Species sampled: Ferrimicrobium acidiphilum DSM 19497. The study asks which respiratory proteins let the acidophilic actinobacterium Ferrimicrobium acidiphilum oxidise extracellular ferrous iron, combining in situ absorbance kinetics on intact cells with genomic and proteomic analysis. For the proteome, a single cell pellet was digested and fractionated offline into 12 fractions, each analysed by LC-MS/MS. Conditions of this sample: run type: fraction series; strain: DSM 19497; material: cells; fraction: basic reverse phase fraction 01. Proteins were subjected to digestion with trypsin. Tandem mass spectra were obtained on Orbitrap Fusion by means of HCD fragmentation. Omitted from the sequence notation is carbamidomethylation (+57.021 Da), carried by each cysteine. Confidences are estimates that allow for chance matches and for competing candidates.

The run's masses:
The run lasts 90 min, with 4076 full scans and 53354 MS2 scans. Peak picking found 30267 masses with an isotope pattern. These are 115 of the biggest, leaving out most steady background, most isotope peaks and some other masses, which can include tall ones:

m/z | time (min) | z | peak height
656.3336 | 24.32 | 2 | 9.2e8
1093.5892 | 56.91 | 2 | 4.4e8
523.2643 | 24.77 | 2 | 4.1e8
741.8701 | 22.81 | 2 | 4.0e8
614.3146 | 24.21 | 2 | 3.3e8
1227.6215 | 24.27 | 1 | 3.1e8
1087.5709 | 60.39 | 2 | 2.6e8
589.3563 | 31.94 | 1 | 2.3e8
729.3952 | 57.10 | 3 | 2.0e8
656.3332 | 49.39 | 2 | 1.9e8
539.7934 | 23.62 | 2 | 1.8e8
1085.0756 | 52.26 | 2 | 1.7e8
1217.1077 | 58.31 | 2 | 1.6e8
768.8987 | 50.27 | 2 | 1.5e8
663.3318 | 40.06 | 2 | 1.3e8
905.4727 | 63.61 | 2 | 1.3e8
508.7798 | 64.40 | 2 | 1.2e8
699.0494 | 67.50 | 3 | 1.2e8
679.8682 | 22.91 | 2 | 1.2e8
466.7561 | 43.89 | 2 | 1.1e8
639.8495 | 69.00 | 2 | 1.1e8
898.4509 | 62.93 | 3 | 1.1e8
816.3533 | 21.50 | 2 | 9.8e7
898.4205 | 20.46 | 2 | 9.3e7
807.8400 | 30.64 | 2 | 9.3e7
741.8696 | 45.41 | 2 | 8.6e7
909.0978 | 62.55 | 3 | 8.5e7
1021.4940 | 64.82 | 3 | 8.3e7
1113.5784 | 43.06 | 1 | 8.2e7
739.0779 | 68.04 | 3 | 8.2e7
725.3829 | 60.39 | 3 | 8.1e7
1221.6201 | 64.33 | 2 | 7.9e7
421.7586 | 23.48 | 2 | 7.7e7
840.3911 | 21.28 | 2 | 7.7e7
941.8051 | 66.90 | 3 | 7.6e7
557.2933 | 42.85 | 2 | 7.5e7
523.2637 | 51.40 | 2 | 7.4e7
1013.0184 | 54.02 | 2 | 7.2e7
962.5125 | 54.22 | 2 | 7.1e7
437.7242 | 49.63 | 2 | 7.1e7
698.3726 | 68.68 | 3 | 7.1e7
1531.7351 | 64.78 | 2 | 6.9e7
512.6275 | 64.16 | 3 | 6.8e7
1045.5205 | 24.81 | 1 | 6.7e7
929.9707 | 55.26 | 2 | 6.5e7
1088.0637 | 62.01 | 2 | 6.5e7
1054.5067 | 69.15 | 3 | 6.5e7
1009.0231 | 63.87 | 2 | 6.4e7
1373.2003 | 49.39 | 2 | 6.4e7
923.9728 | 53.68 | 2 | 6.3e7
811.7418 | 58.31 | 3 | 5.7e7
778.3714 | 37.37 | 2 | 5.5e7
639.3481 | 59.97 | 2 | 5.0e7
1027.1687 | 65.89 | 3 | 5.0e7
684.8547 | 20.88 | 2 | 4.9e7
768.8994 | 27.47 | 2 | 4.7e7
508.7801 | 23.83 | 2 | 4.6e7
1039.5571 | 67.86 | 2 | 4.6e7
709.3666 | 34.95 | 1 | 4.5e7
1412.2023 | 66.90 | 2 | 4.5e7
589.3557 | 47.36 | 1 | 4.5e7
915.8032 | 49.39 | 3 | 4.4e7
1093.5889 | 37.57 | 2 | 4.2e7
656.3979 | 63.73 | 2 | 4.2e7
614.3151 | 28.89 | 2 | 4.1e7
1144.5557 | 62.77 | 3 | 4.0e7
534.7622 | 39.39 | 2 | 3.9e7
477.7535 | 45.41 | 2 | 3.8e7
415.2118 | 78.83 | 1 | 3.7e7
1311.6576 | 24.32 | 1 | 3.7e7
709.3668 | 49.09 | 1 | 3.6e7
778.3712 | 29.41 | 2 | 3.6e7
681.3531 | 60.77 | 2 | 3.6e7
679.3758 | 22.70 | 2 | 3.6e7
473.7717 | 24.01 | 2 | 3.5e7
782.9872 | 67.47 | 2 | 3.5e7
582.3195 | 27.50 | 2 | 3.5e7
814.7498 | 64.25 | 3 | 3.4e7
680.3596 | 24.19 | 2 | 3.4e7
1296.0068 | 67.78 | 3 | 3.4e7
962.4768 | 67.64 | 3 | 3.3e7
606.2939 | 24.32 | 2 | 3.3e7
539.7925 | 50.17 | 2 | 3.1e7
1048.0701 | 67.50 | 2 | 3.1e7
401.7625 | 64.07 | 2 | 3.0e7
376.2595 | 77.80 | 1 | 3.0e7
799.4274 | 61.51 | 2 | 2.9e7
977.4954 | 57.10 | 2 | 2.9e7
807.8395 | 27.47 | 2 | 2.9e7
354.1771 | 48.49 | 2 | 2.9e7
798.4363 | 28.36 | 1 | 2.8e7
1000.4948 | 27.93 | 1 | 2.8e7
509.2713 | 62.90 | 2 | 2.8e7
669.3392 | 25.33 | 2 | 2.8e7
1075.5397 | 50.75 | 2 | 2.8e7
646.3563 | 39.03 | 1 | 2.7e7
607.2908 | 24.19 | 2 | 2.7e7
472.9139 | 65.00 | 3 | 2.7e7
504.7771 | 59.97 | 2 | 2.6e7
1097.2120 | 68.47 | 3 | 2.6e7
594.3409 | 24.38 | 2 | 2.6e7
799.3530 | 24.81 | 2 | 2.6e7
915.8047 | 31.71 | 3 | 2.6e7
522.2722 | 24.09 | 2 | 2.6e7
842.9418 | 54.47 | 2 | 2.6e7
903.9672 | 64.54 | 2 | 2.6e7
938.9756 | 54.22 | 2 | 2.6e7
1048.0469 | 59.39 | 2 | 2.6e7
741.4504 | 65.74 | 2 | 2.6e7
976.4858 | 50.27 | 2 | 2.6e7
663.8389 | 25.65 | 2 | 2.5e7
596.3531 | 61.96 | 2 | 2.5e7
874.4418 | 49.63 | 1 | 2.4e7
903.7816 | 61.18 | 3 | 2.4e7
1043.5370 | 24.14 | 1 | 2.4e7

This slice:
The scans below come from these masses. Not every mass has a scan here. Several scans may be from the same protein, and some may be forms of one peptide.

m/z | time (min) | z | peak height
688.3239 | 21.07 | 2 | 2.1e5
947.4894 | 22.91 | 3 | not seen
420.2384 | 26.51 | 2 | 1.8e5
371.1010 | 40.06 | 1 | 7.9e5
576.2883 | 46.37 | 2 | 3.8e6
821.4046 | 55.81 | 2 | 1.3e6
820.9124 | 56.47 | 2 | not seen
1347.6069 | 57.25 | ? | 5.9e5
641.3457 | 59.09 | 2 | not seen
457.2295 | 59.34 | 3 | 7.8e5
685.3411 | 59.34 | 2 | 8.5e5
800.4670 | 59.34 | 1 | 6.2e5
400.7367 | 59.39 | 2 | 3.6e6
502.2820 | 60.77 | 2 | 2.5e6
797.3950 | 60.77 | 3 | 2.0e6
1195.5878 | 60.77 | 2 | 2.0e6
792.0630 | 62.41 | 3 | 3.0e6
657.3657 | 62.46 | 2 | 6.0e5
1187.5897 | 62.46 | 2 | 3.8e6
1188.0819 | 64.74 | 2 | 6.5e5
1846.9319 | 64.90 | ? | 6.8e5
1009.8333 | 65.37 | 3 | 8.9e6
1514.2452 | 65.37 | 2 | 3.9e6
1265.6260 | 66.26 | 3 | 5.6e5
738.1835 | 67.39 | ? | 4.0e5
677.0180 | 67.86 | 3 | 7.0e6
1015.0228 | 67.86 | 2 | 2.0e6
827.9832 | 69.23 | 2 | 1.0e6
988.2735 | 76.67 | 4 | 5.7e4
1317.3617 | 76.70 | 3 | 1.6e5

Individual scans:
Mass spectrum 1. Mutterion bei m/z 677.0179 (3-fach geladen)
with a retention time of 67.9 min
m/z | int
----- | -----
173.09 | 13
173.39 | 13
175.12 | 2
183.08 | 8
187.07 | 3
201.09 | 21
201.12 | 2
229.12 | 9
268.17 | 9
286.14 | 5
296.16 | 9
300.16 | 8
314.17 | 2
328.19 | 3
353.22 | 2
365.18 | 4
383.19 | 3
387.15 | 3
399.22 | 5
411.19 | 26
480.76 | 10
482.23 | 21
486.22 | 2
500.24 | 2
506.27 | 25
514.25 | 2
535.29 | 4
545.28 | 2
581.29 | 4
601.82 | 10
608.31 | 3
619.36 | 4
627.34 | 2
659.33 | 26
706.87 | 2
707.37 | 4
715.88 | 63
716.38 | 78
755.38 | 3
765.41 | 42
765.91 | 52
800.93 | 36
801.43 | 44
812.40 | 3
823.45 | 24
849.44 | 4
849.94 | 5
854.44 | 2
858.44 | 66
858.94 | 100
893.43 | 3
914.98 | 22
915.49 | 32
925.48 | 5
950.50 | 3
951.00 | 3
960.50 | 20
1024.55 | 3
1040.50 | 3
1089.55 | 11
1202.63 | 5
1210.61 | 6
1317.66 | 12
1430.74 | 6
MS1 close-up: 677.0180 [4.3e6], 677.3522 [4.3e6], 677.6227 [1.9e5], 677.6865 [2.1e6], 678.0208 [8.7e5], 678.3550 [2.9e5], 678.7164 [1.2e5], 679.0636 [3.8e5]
Candidate sequences:
1) EAIDAVIDLEHFGLPFSR, probability 99%
From: Succinate dehydrogenase flavoprotein subunit (sdhA, A0A0D8FVX5)
Peak identities: 173.09 (a2) | 175.12 (y1) | 183.08 (b2-H2O) | 187.07 (internal DA) | 201.09 (b2) | 201.12 (internal ID-CO) | 229.12 (internal ID) | 268.17 (internal GLP) | 286.14 (internal DAV) | 296.16 (b3-H2O) | 300.16 (internal AID) | 314.17 (b3) | 328.19 (internal VID) | 399.22 (internal IDAV) | 411.19 (b4-H2O) | 480.76 (y8²⁺) | 482.23 (b5-H2O) | 500.24 (b5) | 506.27 (y4) | 545.28 (y9²⁺) | 581.29 (b6-H2O) | 601.82 (y10²⁺) | 619.36 (y5) | 659.33 (y11²⁺) | 706.87 (y12-H2O²⁺) | 707.37 (y12-H2O²⁺ isotope) | 715.88 (y12²⁺) | 716.38 (y12²⁺ isotope) | 765.41 (y13²⁺) | 765.91 (y13²⁺ isotope) | 800.93 (y14²⁺) | 801.43 (y14²⁺ isotope) | 823.45 (y7) | 849.44 (y15-H2O²⁺) | 849.94 (y15-NH3²⁺) | 858.44 (y15²⁺) | 858.94 (y15²⁺ isotope) | 914.98 (y16²⁺) | 915.49 (y16²⁺ isotope) | 950.50 (y17²⁺) | 951.00 (y17²⁺ isotope) | 960.50 (y8) | 1089.55 (y9) | 1202.63 (y10) | 1317.66 (y11) | 1430.74 (y12)

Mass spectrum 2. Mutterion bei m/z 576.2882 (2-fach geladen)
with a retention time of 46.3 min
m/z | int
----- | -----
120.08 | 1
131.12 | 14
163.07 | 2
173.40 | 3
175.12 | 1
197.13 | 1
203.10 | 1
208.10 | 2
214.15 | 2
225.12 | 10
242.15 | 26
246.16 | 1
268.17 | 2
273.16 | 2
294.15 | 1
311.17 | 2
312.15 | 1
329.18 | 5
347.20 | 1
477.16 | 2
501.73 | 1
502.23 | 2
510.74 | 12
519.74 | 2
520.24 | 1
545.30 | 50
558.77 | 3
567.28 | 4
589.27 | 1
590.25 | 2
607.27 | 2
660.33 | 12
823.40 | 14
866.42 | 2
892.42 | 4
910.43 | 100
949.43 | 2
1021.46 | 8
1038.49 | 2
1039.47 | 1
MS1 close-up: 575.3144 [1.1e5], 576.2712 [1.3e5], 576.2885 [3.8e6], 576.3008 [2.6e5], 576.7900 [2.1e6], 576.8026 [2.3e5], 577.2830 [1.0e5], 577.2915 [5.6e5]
Candidate sequences:
1) LQSYDPTTAR, probability 99%
From: Bacterial extracellular solute-binding protein (FEAC_02050, A0A0D8FX36)
Peak identities: 175.12 (y1) | 203.10 (internal TT) | 214.15 (a2) | 225.12 (b2-NH3) | 242.15 (b2) | 246.16 (y2) | 273.16 (y5²⁺) | 311.17 (b3-H2O) | 312.15 (b3-NH3) | 329.18 (b3) | 347.20 (y3) | 510.74 (y9-H2O²⁺) | 519.74 (y9²⁺) | 545.30 (y5) | 567.28 (precursor-H2O²⁺) | 589.27 (b5-H2O) | 590.25 (b5-NH3) | 607.27 (b5) | 660.33 (y6) | 823.40 (y7) | 892.42 (y8-H2O) | 910.43 (y8) | 1021.46 (y9-NH3) | 1038.49 (y9)

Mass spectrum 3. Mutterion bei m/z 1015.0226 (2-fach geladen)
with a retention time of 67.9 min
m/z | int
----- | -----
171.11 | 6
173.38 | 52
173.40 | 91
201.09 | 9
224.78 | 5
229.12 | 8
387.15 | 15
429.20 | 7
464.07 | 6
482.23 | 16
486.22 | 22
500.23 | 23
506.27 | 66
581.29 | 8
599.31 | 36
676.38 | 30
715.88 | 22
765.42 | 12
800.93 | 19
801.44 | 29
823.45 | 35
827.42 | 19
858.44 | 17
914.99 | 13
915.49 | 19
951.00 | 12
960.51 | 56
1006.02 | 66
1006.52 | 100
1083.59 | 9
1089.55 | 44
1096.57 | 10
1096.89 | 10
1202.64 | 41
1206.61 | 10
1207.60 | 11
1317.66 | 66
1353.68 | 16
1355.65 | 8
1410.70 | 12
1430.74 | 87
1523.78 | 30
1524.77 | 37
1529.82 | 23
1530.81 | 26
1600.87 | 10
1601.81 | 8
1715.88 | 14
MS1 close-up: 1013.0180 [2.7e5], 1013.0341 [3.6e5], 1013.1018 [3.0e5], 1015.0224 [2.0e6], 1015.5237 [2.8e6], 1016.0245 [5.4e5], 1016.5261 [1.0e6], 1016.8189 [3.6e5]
The same neutral mass as scan 1, in a different charge state and at about the same time. Recurring here: that scan's y10, y11, y12, y12²⁺, y13²⁺, y14²⁺, y15²⁺ and y16²⁺.
Candidate sequences:
1) EAIDAVIDLEHFGLPFSR, probability 99%
From: Succinate dehydrogenase flavoprotein subunit (sdhA, A0A0D8FVX5)
Peak identities: 171.11 (internal AV) | 201.09 (b2) | 229.12 (internal ID) | 429.20 (b4) | 482.23 (b5-H2O) | 500.23 (b5) | 506.27 (y4) | 581.29 (b6-H2O) | 599.31 (b6) | 676.38 (y6) | 715.88 (y12²⁺) | 765.42 (y13²⁺) | 800.93 (y14²⁺) | 801.44 (y14²⁺ isotope) | 823.45 (y7) | 827.42 (b8) | 858.44 (y15²⁺) | 914.99 (y16²⁺) | 915.49 (y16²⁺ isotope) | 960.51 (y8) | 1006.02 (precursor-H2O²⁺) | 1006.52 (precursor-NH3²⁺) | 1089.55 (y9) | 1202.64 (y10) | 1206.61 (b11) | 1317.66 (y11) | 1353.68 (b12) | 1410.70 (b13) | 1430.74 (y12) | 1523.78 (b14) | 1524.77 (b14 isotope) | 1529.82 (y13) | 1530.81 (y13 isotope) | 1600.87 (y14) | 1715.88 (y15)

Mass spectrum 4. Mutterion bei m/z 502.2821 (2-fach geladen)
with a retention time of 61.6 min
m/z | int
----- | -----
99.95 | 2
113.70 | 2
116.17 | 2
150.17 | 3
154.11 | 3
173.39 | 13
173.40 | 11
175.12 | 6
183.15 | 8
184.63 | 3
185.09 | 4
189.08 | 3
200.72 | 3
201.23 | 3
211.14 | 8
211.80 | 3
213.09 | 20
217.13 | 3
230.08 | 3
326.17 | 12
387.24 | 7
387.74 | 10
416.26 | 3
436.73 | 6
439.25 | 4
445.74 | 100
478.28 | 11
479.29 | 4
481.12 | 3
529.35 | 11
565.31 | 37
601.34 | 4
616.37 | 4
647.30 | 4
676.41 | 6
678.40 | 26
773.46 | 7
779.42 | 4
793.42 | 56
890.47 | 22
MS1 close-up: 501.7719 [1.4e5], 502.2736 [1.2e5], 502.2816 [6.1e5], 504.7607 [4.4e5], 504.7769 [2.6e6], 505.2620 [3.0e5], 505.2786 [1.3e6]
Candidate sequences:
1) LPDISGFVR, probability 99%
From: Succinate dehydrogenase flavoprotein subunit (sdhA, A0A0D8FVX5)
Peak identities: 175.12 (y1) | 183.15 (a2) | 185.09 (internal PD-CO) | 211.14 (b2) | 213.09 (internal PD) | 326.17 (b3) | 436.73 (y8-H2O²⁺) | 439.25 (b4) | 445.74 (y8²⁺) | 478.28 (y4) | 565.31 (y5) | 678.40 (y6) | 793.42 (y7) | 890.47 (y8)

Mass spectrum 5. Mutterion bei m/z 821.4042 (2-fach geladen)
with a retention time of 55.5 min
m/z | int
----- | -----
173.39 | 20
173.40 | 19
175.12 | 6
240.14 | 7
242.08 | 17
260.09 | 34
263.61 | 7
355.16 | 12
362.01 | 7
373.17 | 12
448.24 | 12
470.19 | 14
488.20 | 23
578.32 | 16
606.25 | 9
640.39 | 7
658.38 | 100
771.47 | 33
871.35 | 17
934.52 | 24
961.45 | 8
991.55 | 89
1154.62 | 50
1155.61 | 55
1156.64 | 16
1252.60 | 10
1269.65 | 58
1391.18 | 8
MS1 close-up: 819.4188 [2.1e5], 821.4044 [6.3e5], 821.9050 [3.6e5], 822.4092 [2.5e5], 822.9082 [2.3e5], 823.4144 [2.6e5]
Candidate sequences:
1) N[Deamidated]GSLDYGYLPLSDVK, probability 98%
From: Bacterial extracellular solute-binding protein (FEAC_02050, A0A0D8FX36)
Peak identities: 242.08 (b3-H2O) | 260.09 (b3) | 355.16 (b4-H2O) | 373.17 (b4) | 448.24 (y4) | 470.19 (b5-H2O) | 488.20 (b5) | 658.38 (y6) | 771.47 (y7) | 871.35 (b8) | 934.52 (y8) | 991.55 (y9) | 1154.62 (y10) | 1155.61 (y10 isotope) | 1252.60 (y11-NH3) | 1269.65 (y11)

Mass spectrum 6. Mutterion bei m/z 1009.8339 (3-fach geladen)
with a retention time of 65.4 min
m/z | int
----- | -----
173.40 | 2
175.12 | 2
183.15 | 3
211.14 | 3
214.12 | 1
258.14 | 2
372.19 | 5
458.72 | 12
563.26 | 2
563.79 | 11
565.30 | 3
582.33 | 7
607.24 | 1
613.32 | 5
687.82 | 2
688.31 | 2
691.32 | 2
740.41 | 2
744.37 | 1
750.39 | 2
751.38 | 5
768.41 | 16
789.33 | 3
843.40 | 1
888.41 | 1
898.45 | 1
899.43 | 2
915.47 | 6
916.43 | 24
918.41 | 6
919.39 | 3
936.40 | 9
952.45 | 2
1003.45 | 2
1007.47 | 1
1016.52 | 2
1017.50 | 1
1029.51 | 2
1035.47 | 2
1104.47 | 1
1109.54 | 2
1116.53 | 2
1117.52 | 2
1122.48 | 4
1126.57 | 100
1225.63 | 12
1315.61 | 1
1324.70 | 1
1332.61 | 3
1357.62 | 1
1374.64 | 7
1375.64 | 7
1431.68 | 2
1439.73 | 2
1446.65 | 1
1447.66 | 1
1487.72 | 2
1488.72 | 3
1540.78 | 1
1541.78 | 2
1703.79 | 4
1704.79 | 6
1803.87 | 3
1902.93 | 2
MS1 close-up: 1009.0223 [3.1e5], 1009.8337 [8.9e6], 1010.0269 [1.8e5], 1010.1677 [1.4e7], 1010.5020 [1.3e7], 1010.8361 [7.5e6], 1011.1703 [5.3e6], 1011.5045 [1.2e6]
Candidate sequences:
1) SAVNPLWFTDNELTDVVPLPQQSWDR, probability 99%
From: Bacterial extracellular solute-binding protein (FEAC_02050, A0A0D8FX36)
Peak identities: 175.12 (y1) | 183.15 (internal PL-CO) | 211.14 (internal PL) | 214.12 (internal VN) | 258.14 (b3) | 372.19 (b4) | 458.72 (y7²⁺) | 563.26 (y4) | 563.79 (y9²⁺) | 565.30 (b6-NH3) | 582.33 (b6) | 613.32 (y10²⁺) | 691.32 (y5) | 740.41 (a7) | 750.39 (b7-H2O) | 751.38 (b7-NH3) | 768.41 (b7) | 898.45 (b8-NH3) | 915.47 (b8) | 916.43 (y7) | 1016.52 (b9) | 1029.51 (y8) | 1109.54 (y9-NH3) | 1126.57 (y9) | 1225.63 (y10) | 1324.70 (y11) | 1374.64 (b12) | 1375.64 (b12 isotope) | 1439.73 (y12) | 1487.72 (b13) | 1488.72 (b13 isotope) | 1540.78 (y13) | 1541.78 (y13 isotope) | 1703.79 (b15) | 1704.79 (b15 isotope)

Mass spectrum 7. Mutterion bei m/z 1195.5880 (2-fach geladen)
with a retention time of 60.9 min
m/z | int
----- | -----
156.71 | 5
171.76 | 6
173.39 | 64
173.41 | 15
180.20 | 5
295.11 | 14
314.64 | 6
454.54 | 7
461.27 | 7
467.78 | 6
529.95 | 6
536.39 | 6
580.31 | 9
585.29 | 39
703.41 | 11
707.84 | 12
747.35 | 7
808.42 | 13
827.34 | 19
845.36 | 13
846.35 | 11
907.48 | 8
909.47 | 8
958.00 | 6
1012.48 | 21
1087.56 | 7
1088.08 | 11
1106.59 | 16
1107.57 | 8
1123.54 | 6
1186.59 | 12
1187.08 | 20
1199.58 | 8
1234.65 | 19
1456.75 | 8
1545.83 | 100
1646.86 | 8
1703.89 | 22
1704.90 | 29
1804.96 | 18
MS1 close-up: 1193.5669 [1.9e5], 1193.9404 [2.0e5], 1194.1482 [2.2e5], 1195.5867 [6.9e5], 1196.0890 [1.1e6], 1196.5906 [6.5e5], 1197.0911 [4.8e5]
Candidate sequences:
1) FM[Oxidation]YQTGTPTLQAQVEAFATAAK, probability 90%
From: Bacterial extracellular solute-binding protein (FEAC_02050, A0A0D8FX36)
Peak identities: 295.11 (b2) | 461.27 (y5) | 808.42 (y8) | 827.34 (b7-H2O) | 845.36 (b7) | 907.48 (y9) | 958.00 (y19-H2O²⁺) | 1106.59 (y11) | 1186.59 (precursor-H2O²⁺) | 1187.08 (precursor-NH3²⁺) | 1234.65 (y12) | 1545.83 (y15) | 1646.86 (y16) | 1703.89 (y17) | 1704.90 (y17 isotope) | 1804.96 (y18)

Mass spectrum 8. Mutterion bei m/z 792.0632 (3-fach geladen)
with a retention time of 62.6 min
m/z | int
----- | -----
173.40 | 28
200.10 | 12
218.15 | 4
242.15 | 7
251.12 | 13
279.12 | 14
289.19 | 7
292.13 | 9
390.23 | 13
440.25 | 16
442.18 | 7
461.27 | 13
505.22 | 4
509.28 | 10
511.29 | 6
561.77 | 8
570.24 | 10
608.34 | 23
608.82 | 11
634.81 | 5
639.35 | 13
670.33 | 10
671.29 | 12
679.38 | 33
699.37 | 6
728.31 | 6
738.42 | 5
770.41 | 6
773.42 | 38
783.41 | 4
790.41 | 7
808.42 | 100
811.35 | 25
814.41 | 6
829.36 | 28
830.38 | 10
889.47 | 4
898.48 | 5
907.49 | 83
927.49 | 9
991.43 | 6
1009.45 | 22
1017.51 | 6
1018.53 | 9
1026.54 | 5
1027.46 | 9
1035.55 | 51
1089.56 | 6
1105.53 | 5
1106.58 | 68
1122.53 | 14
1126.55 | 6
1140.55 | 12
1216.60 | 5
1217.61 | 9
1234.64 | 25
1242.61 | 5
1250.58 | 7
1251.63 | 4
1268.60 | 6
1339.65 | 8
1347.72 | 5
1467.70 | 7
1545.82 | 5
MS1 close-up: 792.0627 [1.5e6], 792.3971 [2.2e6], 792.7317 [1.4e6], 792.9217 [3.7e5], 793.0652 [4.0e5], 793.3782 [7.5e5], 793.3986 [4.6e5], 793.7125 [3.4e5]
Against scan 7, the neutral mass is about 15.99 Da lighter. Shared peaks include scan 7's y5, y8, y9, y11, y12 and y15. Shifted by that mass: that scan's b2 to 279.12, b7 to 829.36.
Candidate sequences:
1) FMYQTGTPTLQAQVEAFATAAK, probability 99%
From: Bacterial extracellular solute-binding protein (FEAC_02050, A0A0D8FX36)
Peak identities: 200.10 (internal QA) | 218.15 (y2) | 242.15 (internal LQ) | 251.12 (a2) | 279.12 (b2) | 289.19 (y3) | 292.13 (internal YQ) | 390.23 (y4) | 440.25 (internal PTLQ) | 442.18 (b3) | 461.27 (y5) | 509.28 (y10-H2O²⁺) | 511.29 (internal PTLQA) | 570.24 (b4) | 608.34 (y6) | 608.82 (y12-H2O²⁺) | 639.35 (internal PTLQAQ) | 671.29 (b5) | 679.38 (y7) | 728.31 (b6) | 773.42 (y15²⁺) | 790.41 (y8-H2O) | 808.42 (y8) | 811.35 (b7-H2O) | 829.36 (b7) | 889.47 (y9-H2O) | 907.49 (y9) | 1009.45 (b9-H2O) | 1018.53 (y10-NH3) | 1027.46 (b9) | 1035.55 (y10) | 1089.56 (y11-NH3) | 1105.53 (y21-NH3²⁺) | 1106.58 (y11) | 1122.53 (b10-H2O) | 1140.55 (b10) | 1217.61 (y12-NH3) | 1234.64 (y12) | 1250.58 (b11-H2O) | 1268.60 (b11) | 1339.65 (b12) | 1347.72 (y13) | 1467.70 (b13) | 1545.82 (y15)

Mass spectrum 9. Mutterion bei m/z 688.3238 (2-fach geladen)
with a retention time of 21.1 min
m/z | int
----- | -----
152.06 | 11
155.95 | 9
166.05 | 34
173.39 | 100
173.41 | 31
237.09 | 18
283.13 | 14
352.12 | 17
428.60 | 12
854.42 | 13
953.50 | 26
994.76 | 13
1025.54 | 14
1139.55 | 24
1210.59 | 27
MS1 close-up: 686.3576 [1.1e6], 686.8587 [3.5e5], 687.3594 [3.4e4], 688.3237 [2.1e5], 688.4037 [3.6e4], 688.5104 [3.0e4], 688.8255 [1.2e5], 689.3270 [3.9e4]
Candidate sequences:
1) LGEAKPEEVADAM[Oxidation], probability 90%
From: Pyruvate dehydrogenase E1 component (aceE, A0A0D8FY29)
Peak identities: 166.05 (y1) | 237.09 (y2) | 352.12 (y3) | 854.42 (b8) | 953.50 (b9) | 1139.55 (b11) | 1210.59 (b12)

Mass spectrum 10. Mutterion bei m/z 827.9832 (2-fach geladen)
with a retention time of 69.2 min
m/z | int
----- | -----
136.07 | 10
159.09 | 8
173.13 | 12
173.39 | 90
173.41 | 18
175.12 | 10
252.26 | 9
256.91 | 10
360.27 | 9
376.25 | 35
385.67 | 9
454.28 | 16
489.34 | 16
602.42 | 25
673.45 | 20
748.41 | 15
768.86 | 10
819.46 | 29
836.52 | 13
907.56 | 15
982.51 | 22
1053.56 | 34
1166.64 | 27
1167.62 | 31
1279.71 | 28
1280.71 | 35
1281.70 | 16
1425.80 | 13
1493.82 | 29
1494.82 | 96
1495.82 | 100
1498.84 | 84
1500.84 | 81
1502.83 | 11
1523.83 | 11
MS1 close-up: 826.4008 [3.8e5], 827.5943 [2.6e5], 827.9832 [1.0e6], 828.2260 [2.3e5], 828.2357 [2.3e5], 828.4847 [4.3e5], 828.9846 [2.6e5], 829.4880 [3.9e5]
Candidate sequences: unassigned

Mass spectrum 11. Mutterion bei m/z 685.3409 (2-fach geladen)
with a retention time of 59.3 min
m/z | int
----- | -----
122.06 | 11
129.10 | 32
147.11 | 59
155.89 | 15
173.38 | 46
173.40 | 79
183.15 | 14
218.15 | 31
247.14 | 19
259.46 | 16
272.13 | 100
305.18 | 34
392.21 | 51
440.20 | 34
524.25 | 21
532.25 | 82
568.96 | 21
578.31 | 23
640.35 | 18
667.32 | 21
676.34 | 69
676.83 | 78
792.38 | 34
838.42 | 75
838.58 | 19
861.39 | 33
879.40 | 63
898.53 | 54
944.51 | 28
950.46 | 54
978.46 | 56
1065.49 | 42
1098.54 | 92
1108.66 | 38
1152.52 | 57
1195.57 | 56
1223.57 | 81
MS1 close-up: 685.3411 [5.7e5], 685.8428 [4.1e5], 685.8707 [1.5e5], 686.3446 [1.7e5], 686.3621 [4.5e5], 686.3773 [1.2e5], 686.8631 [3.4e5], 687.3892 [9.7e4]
Candidate sequences:
1) RDPYPYSVSSAK, probability 99%
From: Bacterial extracellular solute-binding protein (FEAC_02050, A0A0D8FX36)
Peak identities: 129.10 (y1-H2O) | 147.11 (y1) | 218.15 (y2) | 272.13 (b2) | 305.18 (y3) | 392.21 (y4) | 440.20 (b7²⁺) | 524.25 (b9-H2O²⁺) | 532.25 (b4) | 578.31 (y6) | 676.34 (precursor-H2O²⁺) | 676.83 (precursor-NH3²⁺) | 792.38 (b6) | 838.42 (y8) | 861.39 (b7-H2O) | 879.40 (b7) | 950.46 (a8) | 978.46 (b8) | 1065.49 (b9) | 1098.54 (y10) | 1152.52 (b10) | 1195.57 (y11-H2O) | 1223.57 (b11)

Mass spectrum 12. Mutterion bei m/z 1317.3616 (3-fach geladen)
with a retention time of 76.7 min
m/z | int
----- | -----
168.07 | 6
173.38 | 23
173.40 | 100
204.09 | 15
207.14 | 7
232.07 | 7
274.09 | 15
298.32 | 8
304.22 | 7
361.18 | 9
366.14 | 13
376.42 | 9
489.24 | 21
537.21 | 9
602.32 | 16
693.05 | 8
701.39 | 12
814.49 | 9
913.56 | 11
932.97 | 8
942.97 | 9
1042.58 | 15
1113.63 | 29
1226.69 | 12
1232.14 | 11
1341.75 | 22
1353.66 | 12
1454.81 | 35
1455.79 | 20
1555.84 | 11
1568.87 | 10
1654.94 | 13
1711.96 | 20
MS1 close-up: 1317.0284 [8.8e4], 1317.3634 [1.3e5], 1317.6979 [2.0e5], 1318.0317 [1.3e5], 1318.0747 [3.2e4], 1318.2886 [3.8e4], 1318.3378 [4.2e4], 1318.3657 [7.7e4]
Candidate sequences:
1) VTIDDKGSIFNYDLTEALELGSLLDIAEVLVLGADAR at M+1, probability 90%
From: Succinate dehydrogenase flavoprotein subunit (sdhA, A0A0D8FVX5)
Peak identities: 361.18 (y3) | 489.24 (y5) | 602.32 (y6) | 701.39 (y7) | 814.49 (y8) | 913.56 (y9) | 1042.58 (y10) | 1113.63 (y11) | 1226.69 (y12) | 1341.75 (y13) | 1353.66 (b12) | 1454.81 (y14) | 1654.94 (y16) | 1711.96 (y17)

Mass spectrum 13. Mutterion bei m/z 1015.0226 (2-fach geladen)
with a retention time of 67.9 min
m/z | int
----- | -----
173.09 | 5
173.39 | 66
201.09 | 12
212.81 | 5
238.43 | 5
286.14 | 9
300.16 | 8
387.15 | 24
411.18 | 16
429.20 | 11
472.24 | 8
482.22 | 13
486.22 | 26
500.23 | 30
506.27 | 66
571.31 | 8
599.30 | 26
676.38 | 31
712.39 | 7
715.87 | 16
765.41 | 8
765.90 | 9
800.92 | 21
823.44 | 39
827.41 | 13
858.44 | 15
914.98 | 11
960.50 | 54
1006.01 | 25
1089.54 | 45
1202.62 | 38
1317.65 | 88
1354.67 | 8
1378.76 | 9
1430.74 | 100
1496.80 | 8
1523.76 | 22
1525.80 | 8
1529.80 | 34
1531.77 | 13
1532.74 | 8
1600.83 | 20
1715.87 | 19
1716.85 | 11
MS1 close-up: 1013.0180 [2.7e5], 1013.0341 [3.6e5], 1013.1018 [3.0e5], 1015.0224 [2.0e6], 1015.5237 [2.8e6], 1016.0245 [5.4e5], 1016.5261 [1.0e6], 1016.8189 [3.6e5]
The same precursor as scan 3 and at about the same time. Shared peaks include scan 3's y12, y12²⁺, y13, y13²⁺, y14²⁺, y15, y15²⁺ and y16²⁺.
Candidate sequences:
1) EAIDAVIDLEHFGLPFSR, probability 99%
From: Succinate dehydrogenase flavoprotein subunit (sdhA, A0A0D8FVX5)
Peak identities: 173.09 (a2) | 201.09 (b2) | 286.14 (internal DAV) | 300.16 (internal AID) | 411.18 (b4-H2O) | 429.20 (b4) | 472.24 (a5) | 482.22 (b5-H2O) | 500.23 (b5) | 506.27 (y4) | 571.31 (a6) | 599.30 (b6) | 676.38 (y6) | 712.39 (b7) | 715.87 (y12²⁺) | 765.41 (y13²⁺) | 765.90 (y13²⁺ isotope) | 800.92 (y14²⁺) | 823.44 (y7) | 827.41 (b8) | 858.44 (y15²⁺) | 914.98 (y16²⁺) | 960.50 (y8) | 1006.01 (precursor-H2O²⁺) | 1089.54 (y9) | 1202.62 (y10) | 1317.65 (y11) | 1430.74 (y12) | 1523.76 (b14) | 1529.80 (y13) | 1600.83 (y14) | 1715.87 (y15)

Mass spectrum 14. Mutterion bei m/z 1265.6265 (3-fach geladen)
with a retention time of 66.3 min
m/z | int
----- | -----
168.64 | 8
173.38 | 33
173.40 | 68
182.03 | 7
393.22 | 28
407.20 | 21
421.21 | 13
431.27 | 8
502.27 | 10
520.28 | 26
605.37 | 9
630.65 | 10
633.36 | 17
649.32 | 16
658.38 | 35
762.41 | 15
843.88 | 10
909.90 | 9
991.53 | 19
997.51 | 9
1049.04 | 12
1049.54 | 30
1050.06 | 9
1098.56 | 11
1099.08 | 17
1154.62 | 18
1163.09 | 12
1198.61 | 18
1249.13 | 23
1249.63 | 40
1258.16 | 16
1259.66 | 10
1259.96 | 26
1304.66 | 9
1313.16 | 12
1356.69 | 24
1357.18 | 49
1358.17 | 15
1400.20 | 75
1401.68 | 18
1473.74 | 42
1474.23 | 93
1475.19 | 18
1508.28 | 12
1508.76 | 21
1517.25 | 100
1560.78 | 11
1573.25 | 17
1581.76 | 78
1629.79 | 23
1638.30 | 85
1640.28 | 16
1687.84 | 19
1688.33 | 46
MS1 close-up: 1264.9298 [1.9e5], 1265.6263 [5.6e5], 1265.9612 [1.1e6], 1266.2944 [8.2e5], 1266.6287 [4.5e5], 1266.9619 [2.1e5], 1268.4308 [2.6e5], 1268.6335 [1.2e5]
Candidate sequences:
1) LSGYVLESFSSQTAEVDALRN[Deamidated]GSLDYGYLPLSDVK, probability 80%
From: Bacterial extracellular solute-binding protein (FEAC_02050, A0A0D8FX36), if the peptide is right
Peak identities: 393.22 (a4) | 407.20 (internal SGYV) | 421.21 (b4) | 502.27 (b5-H2O) | 520.28 (b5) | 605.37 (a6) | 633.36 (b6) | 658.38 (y6) | 762.41 (b7) | 1049.04 (y19²⁺) | 1049.54 (y19²⁺ isotope) | 1098.56 (y20²⁺) | 1154.62 (y10) | 1163.09 (y21²⁺) | 1198.61 (y22²⁺) | 1249.13 (y23²⁺) | 1249.63 (y23²⁺ isotope) | 1259.96 (precursor-NH3³⁺) | 1304.66 (y24-NH3²⁺) | 1313.16 (y24²⁺) | 1356.69 (y25²⁺) | 1357.18 (y25²⁺ isotope) | 1400.20 (y26²⁺) | 1473.74 (y27²⁺) | 1474.23 (y27²⁺ isotope) | 1508.76 (y14-H2O) | 1517.25 (y28²⁺) | 1573.25 (y29-NH3²⁺) | 1581.76 (y29²⁺) | 1629.79 (y30-NH3²⁺) | 1638.30 (y30²⁺) | 1687.84 (y31²⁺) | 1688.33 (y31²⁺ isotope)

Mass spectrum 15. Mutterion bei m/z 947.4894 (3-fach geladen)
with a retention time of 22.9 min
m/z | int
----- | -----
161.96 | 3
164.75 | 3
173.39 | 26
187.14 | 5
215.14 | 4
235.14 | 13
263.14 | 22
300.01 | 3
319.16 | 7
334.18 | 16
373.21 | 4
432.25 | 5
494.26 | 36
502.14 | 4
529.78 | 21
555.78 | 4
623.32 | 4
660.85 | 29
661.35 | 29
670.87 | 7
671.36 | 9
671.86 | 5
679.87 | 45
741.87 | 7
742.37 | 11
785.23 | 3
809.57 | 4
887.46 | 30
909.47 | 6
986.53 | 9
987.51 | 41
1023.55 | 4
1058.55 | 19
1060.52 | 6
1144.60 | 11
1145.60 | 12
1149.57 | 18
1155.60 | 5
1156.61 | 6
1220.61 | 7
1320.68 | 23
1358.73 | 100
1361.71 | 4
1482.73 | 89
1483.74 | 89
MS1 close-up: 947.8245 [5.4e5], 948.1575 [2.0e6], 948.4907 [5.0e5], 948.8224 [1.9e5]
Candidate sequences: not identified

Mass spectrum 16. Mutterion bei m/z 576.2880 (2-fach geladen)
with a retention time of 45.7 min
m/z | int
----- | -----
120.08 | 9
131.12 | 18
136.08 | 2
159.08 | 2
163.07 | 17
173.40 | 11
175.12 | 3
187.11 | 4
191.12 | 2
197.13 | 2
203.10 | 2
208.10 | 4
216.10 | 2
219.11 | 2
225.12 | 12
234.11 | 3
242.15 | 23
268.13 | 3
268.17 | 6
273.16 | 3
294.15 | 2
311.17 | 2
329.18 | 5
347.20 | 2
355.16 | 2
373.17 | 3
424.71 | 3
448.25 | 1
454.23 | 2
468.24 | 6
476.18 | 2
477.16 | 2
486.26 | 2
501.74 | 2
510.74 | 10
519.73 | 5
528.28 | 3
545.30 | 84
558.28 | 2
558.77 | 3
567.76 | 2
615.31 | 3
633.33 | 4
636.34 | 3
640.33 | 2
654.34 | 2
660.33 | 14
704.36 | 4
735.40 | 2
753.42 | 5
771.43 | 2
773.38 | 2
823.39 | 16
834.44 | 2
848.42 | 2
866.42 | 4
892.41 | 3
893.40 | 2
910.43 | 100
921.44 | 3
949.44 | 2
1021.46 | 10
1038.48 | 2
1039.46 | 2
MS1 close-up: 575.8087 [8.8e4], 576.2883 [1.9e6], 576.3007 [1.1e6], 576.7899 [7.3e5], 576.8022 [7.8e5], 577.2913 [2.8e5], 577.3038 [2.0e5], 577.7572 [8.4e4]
Same precursor as scan 2. Recurring here: that scan's y1, y3, y5, y5²⁺, y6, y7, y8 and y9.
Candidate sequences:
1) LQSYDPTTAR, probability 99%
From: Bacterial extracellular solute-binding protein (FEAC_02050, A0A0D8FX36)
Peak identities: 136.08 (imm Y) | 175.12 (y1) | 203.10 (internal TT) | 216.10 (internal QS) | 225.12 (b2-NH3) | 242.15 (b2) | 273.16 (y5²⁺) | 311.17 (b3-H2O) | 329.18 (b3) | 347.20 (y3) | 448.25 (y4) | 510.74 (y9-H2O²⁺) | 528.28 (y5-NH3) | 545.30 (y5) | 660.33 (y6) | 823.39 (y7) | 892.41 (y8-H2O) | 893.40 (y8-NH3) | 910.43 (y8) | 1021.46 (y9-NH3) | 1038.48 (y9)

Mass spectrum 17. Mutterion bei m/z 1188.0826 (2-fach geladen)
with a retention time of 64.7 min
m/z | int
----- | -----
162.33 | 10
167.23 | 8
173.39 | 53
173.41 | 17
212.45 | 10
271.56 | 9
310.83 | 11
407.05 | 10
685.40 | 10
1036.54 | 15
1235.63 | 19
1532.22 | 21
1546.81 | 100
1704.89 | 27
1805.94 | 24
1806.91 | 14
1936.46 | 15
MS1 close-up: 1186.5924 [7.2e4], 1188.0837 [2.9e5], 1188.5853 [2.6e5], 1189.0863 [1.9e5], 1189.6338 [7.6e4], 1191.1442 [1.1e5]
Candidate sequences:
1) FMYQTGTPTLQAQ[Deamidated]VEAFATAAK, probability 50%
From: Bacterial extracellular solute-binding protein (FEAC_02050, A0A0D8FX36), if the peptide is right
Peak identities: 1036.54 (y10) | 1235.63 (y12) | 1546.81 (y15) | 1704.89 (y17) | 1805.94 (y18)

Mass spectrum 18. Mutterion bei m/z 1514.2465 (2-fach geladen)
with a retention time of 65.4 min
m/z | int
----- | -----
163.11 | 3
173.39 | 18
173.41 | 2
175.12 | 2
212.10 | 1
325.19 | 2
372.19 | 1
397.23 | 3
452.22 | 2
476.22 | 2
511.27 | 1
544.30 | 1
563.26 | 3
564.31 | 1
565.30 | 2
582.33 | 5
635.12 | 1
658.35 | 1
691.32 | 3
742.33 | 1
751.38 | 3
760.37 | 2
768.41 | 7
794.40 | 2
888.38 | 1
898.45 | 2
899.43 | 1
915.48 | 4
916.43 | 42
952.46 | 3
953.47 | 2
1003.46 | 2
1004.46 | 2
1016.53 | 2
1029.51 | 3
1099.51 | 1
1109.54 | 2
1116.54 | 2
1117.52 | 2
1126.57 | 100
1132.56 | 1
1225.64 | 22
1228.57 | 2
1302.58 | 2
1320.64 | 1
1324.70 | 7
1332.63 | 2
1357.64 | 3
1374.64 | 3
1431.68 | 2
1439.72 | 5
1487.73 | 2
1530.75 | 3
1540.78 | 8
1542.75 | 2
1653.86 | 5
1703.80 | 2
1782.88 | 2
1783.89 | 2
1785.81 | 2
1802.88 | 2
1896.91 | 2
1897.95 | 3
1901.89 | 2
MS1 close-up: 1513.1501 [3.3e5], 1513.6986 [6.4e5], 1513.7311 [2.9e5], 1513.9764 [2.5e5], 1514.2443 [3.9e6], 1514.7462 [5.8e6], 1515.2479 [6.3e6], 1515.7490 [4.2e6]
Same neutral mass as scan 6, at another charge and at about the same time. Recurring here: that scan's y5, y7, y8, y9, y10, y11, y12 and y13.
Candidate sequences:
1) SAVNPLWFTDNELTDVVPLPQQSWDR, probability 99%
From: Bacterial extracellular solute-binding protein (FEAC_02050, A0A0D8FX36)
Peak identities: 175.12 (y1) | 212.10 (internal NP) | 325.19 (internal NPL) | 372.19 (b4) | 397.23 (internal PLW) | 452.22 (b5-NH3) | 476.22 (y3) | 511.27 (internal NPLW) | 544.30 (internal PLWF) | 563.26 (y4) | 564.31 (b6-H2O) | 565.30 (b6-NH3) | 582.33 (b6) | 691.32 (y5) | 751.38 (b7-NH3) | 760.37 (internal PLWFTD) | 768.41 (b7) | 898.45 (b8-NH3) | 915.48 (b8) | 916.43 (y7) | 1016.53 (b9) | 1029.51 (y8) | 1109.54 (y9-NH3) | 1126.57 (y9) | 1225.64 (y10) | 1228.57 (b11-NH3) | 1324.70 (y11) | 1374.64 (b12) | 1439.72 (y12) | 1487.73 (b13) | 1540.78 (y13) | 1653.86 (y14) | 1703.80 (b15) | 1782.88 (y15) | 1783.89 (y15 isotope) | 1785.81 (b16-NH3) | 1802.88 (b16) | 1896.91 (y16) | 1901.89 (b17)

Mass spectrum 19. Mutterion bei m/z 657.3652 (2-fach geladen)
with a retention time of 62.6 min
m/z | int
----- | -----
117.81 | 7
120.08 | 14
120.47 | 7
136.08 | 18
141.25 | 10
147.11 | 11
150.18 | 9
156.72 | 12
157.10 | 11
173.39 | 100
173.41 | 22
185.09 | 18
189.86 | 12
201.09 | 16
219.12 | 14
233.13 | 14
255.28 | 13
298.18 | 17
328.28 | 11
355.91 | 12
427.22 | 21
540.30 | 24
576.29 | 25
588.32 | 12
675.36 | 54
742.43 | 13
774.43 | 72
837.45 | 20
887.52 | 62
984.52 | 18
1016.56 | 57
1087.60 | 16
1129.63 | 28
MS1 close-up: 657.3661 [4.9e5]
Candidate sequences:
1) SPLELVVCQIR, probability 99%
From: TIGR04255 family protein (FEAC_19990, A0A0D8FTL0)
Peak identities: 157.10 (a2) | 185.09 (b2) | 298.18 (b3) | 427.22 (b4) | 540.30 (b5) | 576.29 (y4) | 675.36 (y5) | 774.43 (y6) | 887.52 (y7) | 1016.56 (y8) | 1129.63 (y9)

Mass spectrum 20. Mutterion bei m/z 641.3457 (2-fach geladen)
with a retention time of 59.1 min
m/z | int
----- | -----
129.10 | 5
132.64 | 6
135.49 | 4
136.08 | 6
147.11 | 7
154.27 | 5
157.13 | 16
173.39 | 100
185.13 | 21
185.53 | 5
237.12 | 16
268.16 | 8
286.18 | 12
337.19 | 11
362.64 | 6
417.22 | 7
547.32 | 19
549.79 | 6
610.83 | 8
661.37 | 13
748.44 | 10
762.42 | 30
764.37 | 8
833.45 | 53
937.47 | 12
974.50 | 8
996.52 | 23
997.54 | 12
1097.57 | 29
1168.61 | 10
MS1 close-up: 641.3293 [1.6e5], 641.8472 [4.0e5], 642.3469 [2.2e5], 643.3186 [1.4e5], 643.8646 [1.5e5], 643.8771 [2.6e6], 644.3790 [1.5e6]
Candidate sequences:
1) LATYATNPLW[Trp->Kynurenin]K, probability 90%
From: Bacterial extracellular solute-binding protein (FEAC_02050, A0A0D8FX36)
Peak identities: 129.10 (y1-H2O) | 136.08 (imm Y) | 147.11 (y1) | 157.13 (a2) | 185.13 (b2) | 268.16 (b3-H2O) | 286.18 (b3) | 337.19 (y2) | 547.32 (y4) | 661.37 (y5) | 762.42 (y6) | 833.45 (y7) | 996.52 (y8) | 1097.57 (y9)

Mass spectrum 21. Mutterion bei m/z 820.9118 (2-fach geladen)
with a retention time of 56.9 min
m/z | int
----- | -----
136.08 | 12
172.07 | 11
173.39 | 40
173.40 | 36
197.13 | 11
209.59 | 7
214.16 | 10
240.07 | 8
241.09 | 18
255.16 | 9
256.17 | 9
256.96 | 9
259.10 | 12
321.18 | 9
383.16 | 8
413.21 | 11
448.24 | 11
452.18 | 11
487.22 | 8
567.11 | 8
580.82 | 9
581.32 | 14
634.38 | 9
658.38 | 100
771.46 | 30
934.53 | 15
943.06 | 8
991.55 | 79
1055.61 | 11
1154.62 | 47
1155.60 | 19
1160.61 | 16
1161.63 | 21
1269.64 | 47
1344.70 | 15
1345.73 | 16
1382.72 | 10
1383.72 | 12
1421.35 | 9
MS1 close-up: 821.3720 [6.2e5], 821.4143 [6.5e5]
Against scan 5, this peptide measures about 0.98 Da lighter. The peaks in common include that scan's y4, y6, y7, y8, y9, y10 and y11. Shifted by that mass: scan 5's b3 to 259.10.
Candidate sequences:
1) NGSLDYGYLPLSDVK, probability 99%
From: Bacterial extracellular solute-binding protein (FEAC_02050, A0A0D8FX36)
Peak identities: 136.08 (imm Y) | 172.07 (b2) | 241.09 (b3-H2O) | 259.10 (b3) | 413.21 (internal PLSD) | 448.24 (y4) | 658.38 (y6) | 771.46 (y7) | 934.53 (y8) | 991.55 (y9) | 1154.62 (y10) | 1269.64 (y11) | 1382.72 (y12) | 1383.72 (y12 isotope)

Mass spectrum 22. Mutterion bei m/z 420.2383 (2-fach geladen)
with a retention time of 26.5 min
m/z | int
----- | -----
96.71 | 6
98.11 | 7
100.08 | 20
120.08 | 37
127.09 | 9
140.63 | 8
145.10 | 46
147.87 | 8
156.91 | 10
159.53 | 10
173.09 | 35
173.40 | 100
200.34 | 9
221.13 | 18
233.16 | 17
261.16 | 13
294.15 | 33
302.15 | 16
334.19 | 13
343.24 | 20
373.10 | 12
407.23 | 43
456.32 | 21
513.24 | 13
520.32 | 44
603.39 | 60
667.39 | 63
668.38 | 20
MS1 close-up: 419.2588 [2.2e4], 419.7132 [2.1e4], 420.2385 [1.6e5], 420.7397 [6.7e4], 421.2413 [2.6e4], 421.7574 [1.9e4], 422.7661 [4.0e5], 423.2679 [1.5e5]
Candidate sequences:
1) ATFLLM[Oxidation]K, probability 70%
From: Pyruvate dehydrogenase E1 component (aceE, A0A0D8FY29), if the peptide is right
Peak identities: 120.08 (imm F) | 145.10 (a2) | 173.09 (b2) | 233.16 (internal FL-CO) | 261.16 (internal FL) | 294.15 (y2) | 302.15 (b3-H2O) | 334.19 (y5²⁺) | 343.24 (y3-CH4SO) | 407.23 (y3) | 456.32 (y4-CH4SO) | 520.32 (y4) | 603.39 (y5-CH4SO) | 667.39 (y5)

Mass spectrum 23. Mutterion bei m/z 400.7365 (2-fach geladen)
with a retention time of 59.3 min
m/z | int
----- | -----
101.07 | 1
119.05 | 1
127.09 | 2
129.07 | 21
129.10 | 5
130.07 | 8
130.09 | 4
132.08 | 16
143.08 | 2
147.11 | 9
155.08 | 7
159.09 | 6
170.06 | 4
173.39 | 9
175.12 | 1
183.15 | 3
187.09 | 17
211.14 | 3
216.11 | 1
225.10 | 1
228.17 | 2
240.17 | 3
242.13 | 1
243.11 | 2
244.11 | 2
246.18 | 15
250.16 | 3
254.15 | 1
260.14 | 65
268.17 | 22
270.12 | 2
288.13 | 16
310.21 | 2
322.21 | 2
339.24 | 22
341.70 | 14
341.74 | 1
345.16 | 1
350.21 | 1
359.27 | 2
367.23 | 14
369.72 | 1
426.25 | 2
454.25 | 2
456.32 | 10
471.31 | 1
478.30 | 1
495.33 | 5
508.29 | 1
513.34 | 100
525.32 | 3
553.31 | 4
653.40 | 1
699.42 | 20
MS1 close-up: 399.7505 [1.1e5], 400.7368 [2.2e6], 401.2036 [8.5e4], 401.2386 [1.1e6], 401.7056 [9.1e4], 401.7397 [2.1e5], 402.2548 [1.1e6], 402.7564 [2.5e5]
Candidate sequences:
1) TWGPLVK, probability 99%
From: Bacterial extracellular solute-binding protein (FEAC_02050, A0A0D8FX36)
Peak identities: 127.09 (internal GP-CO) | 129.10 (y1-H2O) | 130.09 (y1-NH3) | 147.11 (y1) | 155.08 (internal GP) | 159.09 (imm W) | 183.15 (internal PL-CO) | 211.14 (internal PL) | 216.11 (internal WG-CO) | 228.17 (y2-H2O) | 244.11 (internal WG) | 246.18 (y2) | 260.14 (a2) | 268.17 (internal GPL) | 270.12 (b2-H2O) | 288.13 (b2) | 310.21 (internal PLV) | 341.70 (y6-NH3²⁺) | 345.16 (b3) | 350.21 (y6²⁺) | 359.27 (y3) | 367.23 (internal GPLV) | 454.25 (internal WGPL) | 456.32 (y4) | 513.34 (y5) | 699.42 (y6)

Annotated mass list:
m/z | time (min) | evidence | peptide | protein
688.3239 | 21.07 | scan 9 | LGEAKPEEVADAM[Oxidation] | aceE
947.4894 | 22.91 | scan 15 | unknown | -
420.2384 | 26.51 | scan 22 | ATFLLM[Oxidation]K (uncertain) | aceE, if the peptide is right
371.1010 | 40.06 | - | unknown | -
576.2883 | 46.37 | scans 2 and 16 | LQSYDPTTAR | Bacterial extracellular solute-binding protein (A0A0D8FX36)
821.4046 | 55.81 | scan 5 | N[Deamidated]GSLDYGYLPLSDVK | Bacterial extracellular solute-binding protein (A0A0D8FX36)
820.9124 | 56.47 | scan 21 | NGSLDYGYLPLSDVK | Bacterial extracellular solute-binding protein (A0A0D8FX36)
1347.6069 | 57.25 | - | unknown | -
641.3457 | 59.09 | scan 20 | LATYATNPLW[Trp->Kynurenin]K | Bacterial extracellular solute-binding protein (A0A0D8FX36)
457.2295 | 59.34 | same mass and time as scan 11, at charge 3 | RDPYPYSVSSAK | Bacterial extracellular solute-binding protein (A0A0D8FX36)
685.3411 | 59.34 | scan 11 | RDPYPYSVSSAK | Bacterial extracellular solute-binding protein (A0A0D8FX36)
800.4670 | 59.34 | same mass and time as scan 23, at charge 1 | TWGPLVK | Bacterial extracellular solute-binding protein (A0A0D8FX36)
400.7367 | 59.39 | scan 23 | TWGPLVK | Bacterial extracellular solute-binding protein (A0A0D8FX36)
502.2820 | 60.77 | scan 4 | LPDISGFVR | sdhA
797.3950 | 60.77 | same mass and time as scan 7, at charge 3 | FM[Oxidation]YQTGTPTLQAQVEAFATAAK | Bacterial extracellular solute-binding protein (A0A0D8FX36)
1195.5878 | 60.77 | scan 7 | FM[Oxidation]YQTGTPTLQAQVEAFATAAK | Bacterial extracellular solute-binding protein (A0A0D8FX36)
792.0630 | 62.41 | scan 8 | FMYQTGTPTLQAQVEAFATAAK | Bacterial extracellular solute-binding protein (A0A0D8FX36)
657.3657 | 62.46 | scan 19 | SPLELVVCQIR | TIGR04255 family protein (A0A0D8FTL0)
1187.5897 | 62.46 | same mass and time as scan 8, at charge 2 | FMYQTGTPTLQAQVEAFATAAK | Bacterial extracellular solute-binding protein (A0A0D8FX36)
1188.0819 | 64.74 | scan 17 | FMYQTGTPTLQAQ[Deamidated]VEAFATAAK (only a guess) | Bacterial extracellular solute-binding protein (A0A0D8FX36), if the peptide is right
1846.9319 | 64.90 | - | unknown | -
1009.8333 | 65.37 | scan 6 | SAVNPLWFTDNELTDVVPLPQQSWDR | Bacterial extracellular solute-binding protein (A0A0D8FX36)
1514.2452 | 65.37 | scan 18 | SAVNPLWFTDNELTDVVPLPQQSWDR | Bacterial extracellular solute-binding protein (A0A0D8FX36)
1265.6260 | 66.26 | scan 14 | LSGYVLESFSSQTAEVDALRN[Deamidated]GSLDYGYLPLSDVK (uncertain) | Bacterial extracellular solute-binding protein (A0A0D8FX36), if the peptide is right
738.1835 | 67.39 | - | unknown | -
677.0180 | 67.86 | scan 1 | EAIDAVIDLEHFGLPFSR | sdhA
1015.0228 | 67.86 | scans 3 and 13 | EAIDAVIDLEHFGLPFSR | sdhA
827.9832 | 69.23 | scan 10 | unknown | -
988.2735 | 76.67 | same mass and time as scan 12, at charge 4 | VTIDDKGSIFNYDLTEALELGSLLDIAEVLVLGADAR at M+1 | sdhA
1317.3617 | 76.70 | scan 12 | VTIDDKGSIFNYDLTEALELGSLLDIAEVLVLGADAR at M+1 | sdhA

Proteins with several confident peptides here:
- Scans 1, 3, 4, 12 and 13: 3 peptides of Succinate dehydrogenase flavoprotein subunit (sdhA, A0A0D8FVX5). These scans cover residues 90-107, 328-336 and 494-530 of its 583 residues.
- Scans 2, 5, 6, 7, 8, 11, 16, 18, 20, 21 and 23: 7 peptides of Bacterial extracellular solute-binding protein (FEAC_02050, A0A0D8FX36). These scans cover residues 176-201, 232-242, 250-259, 296-310, 341-347, 395-406 and 448-469 of its 605 residues. Scans 14 and 17 may belong here too.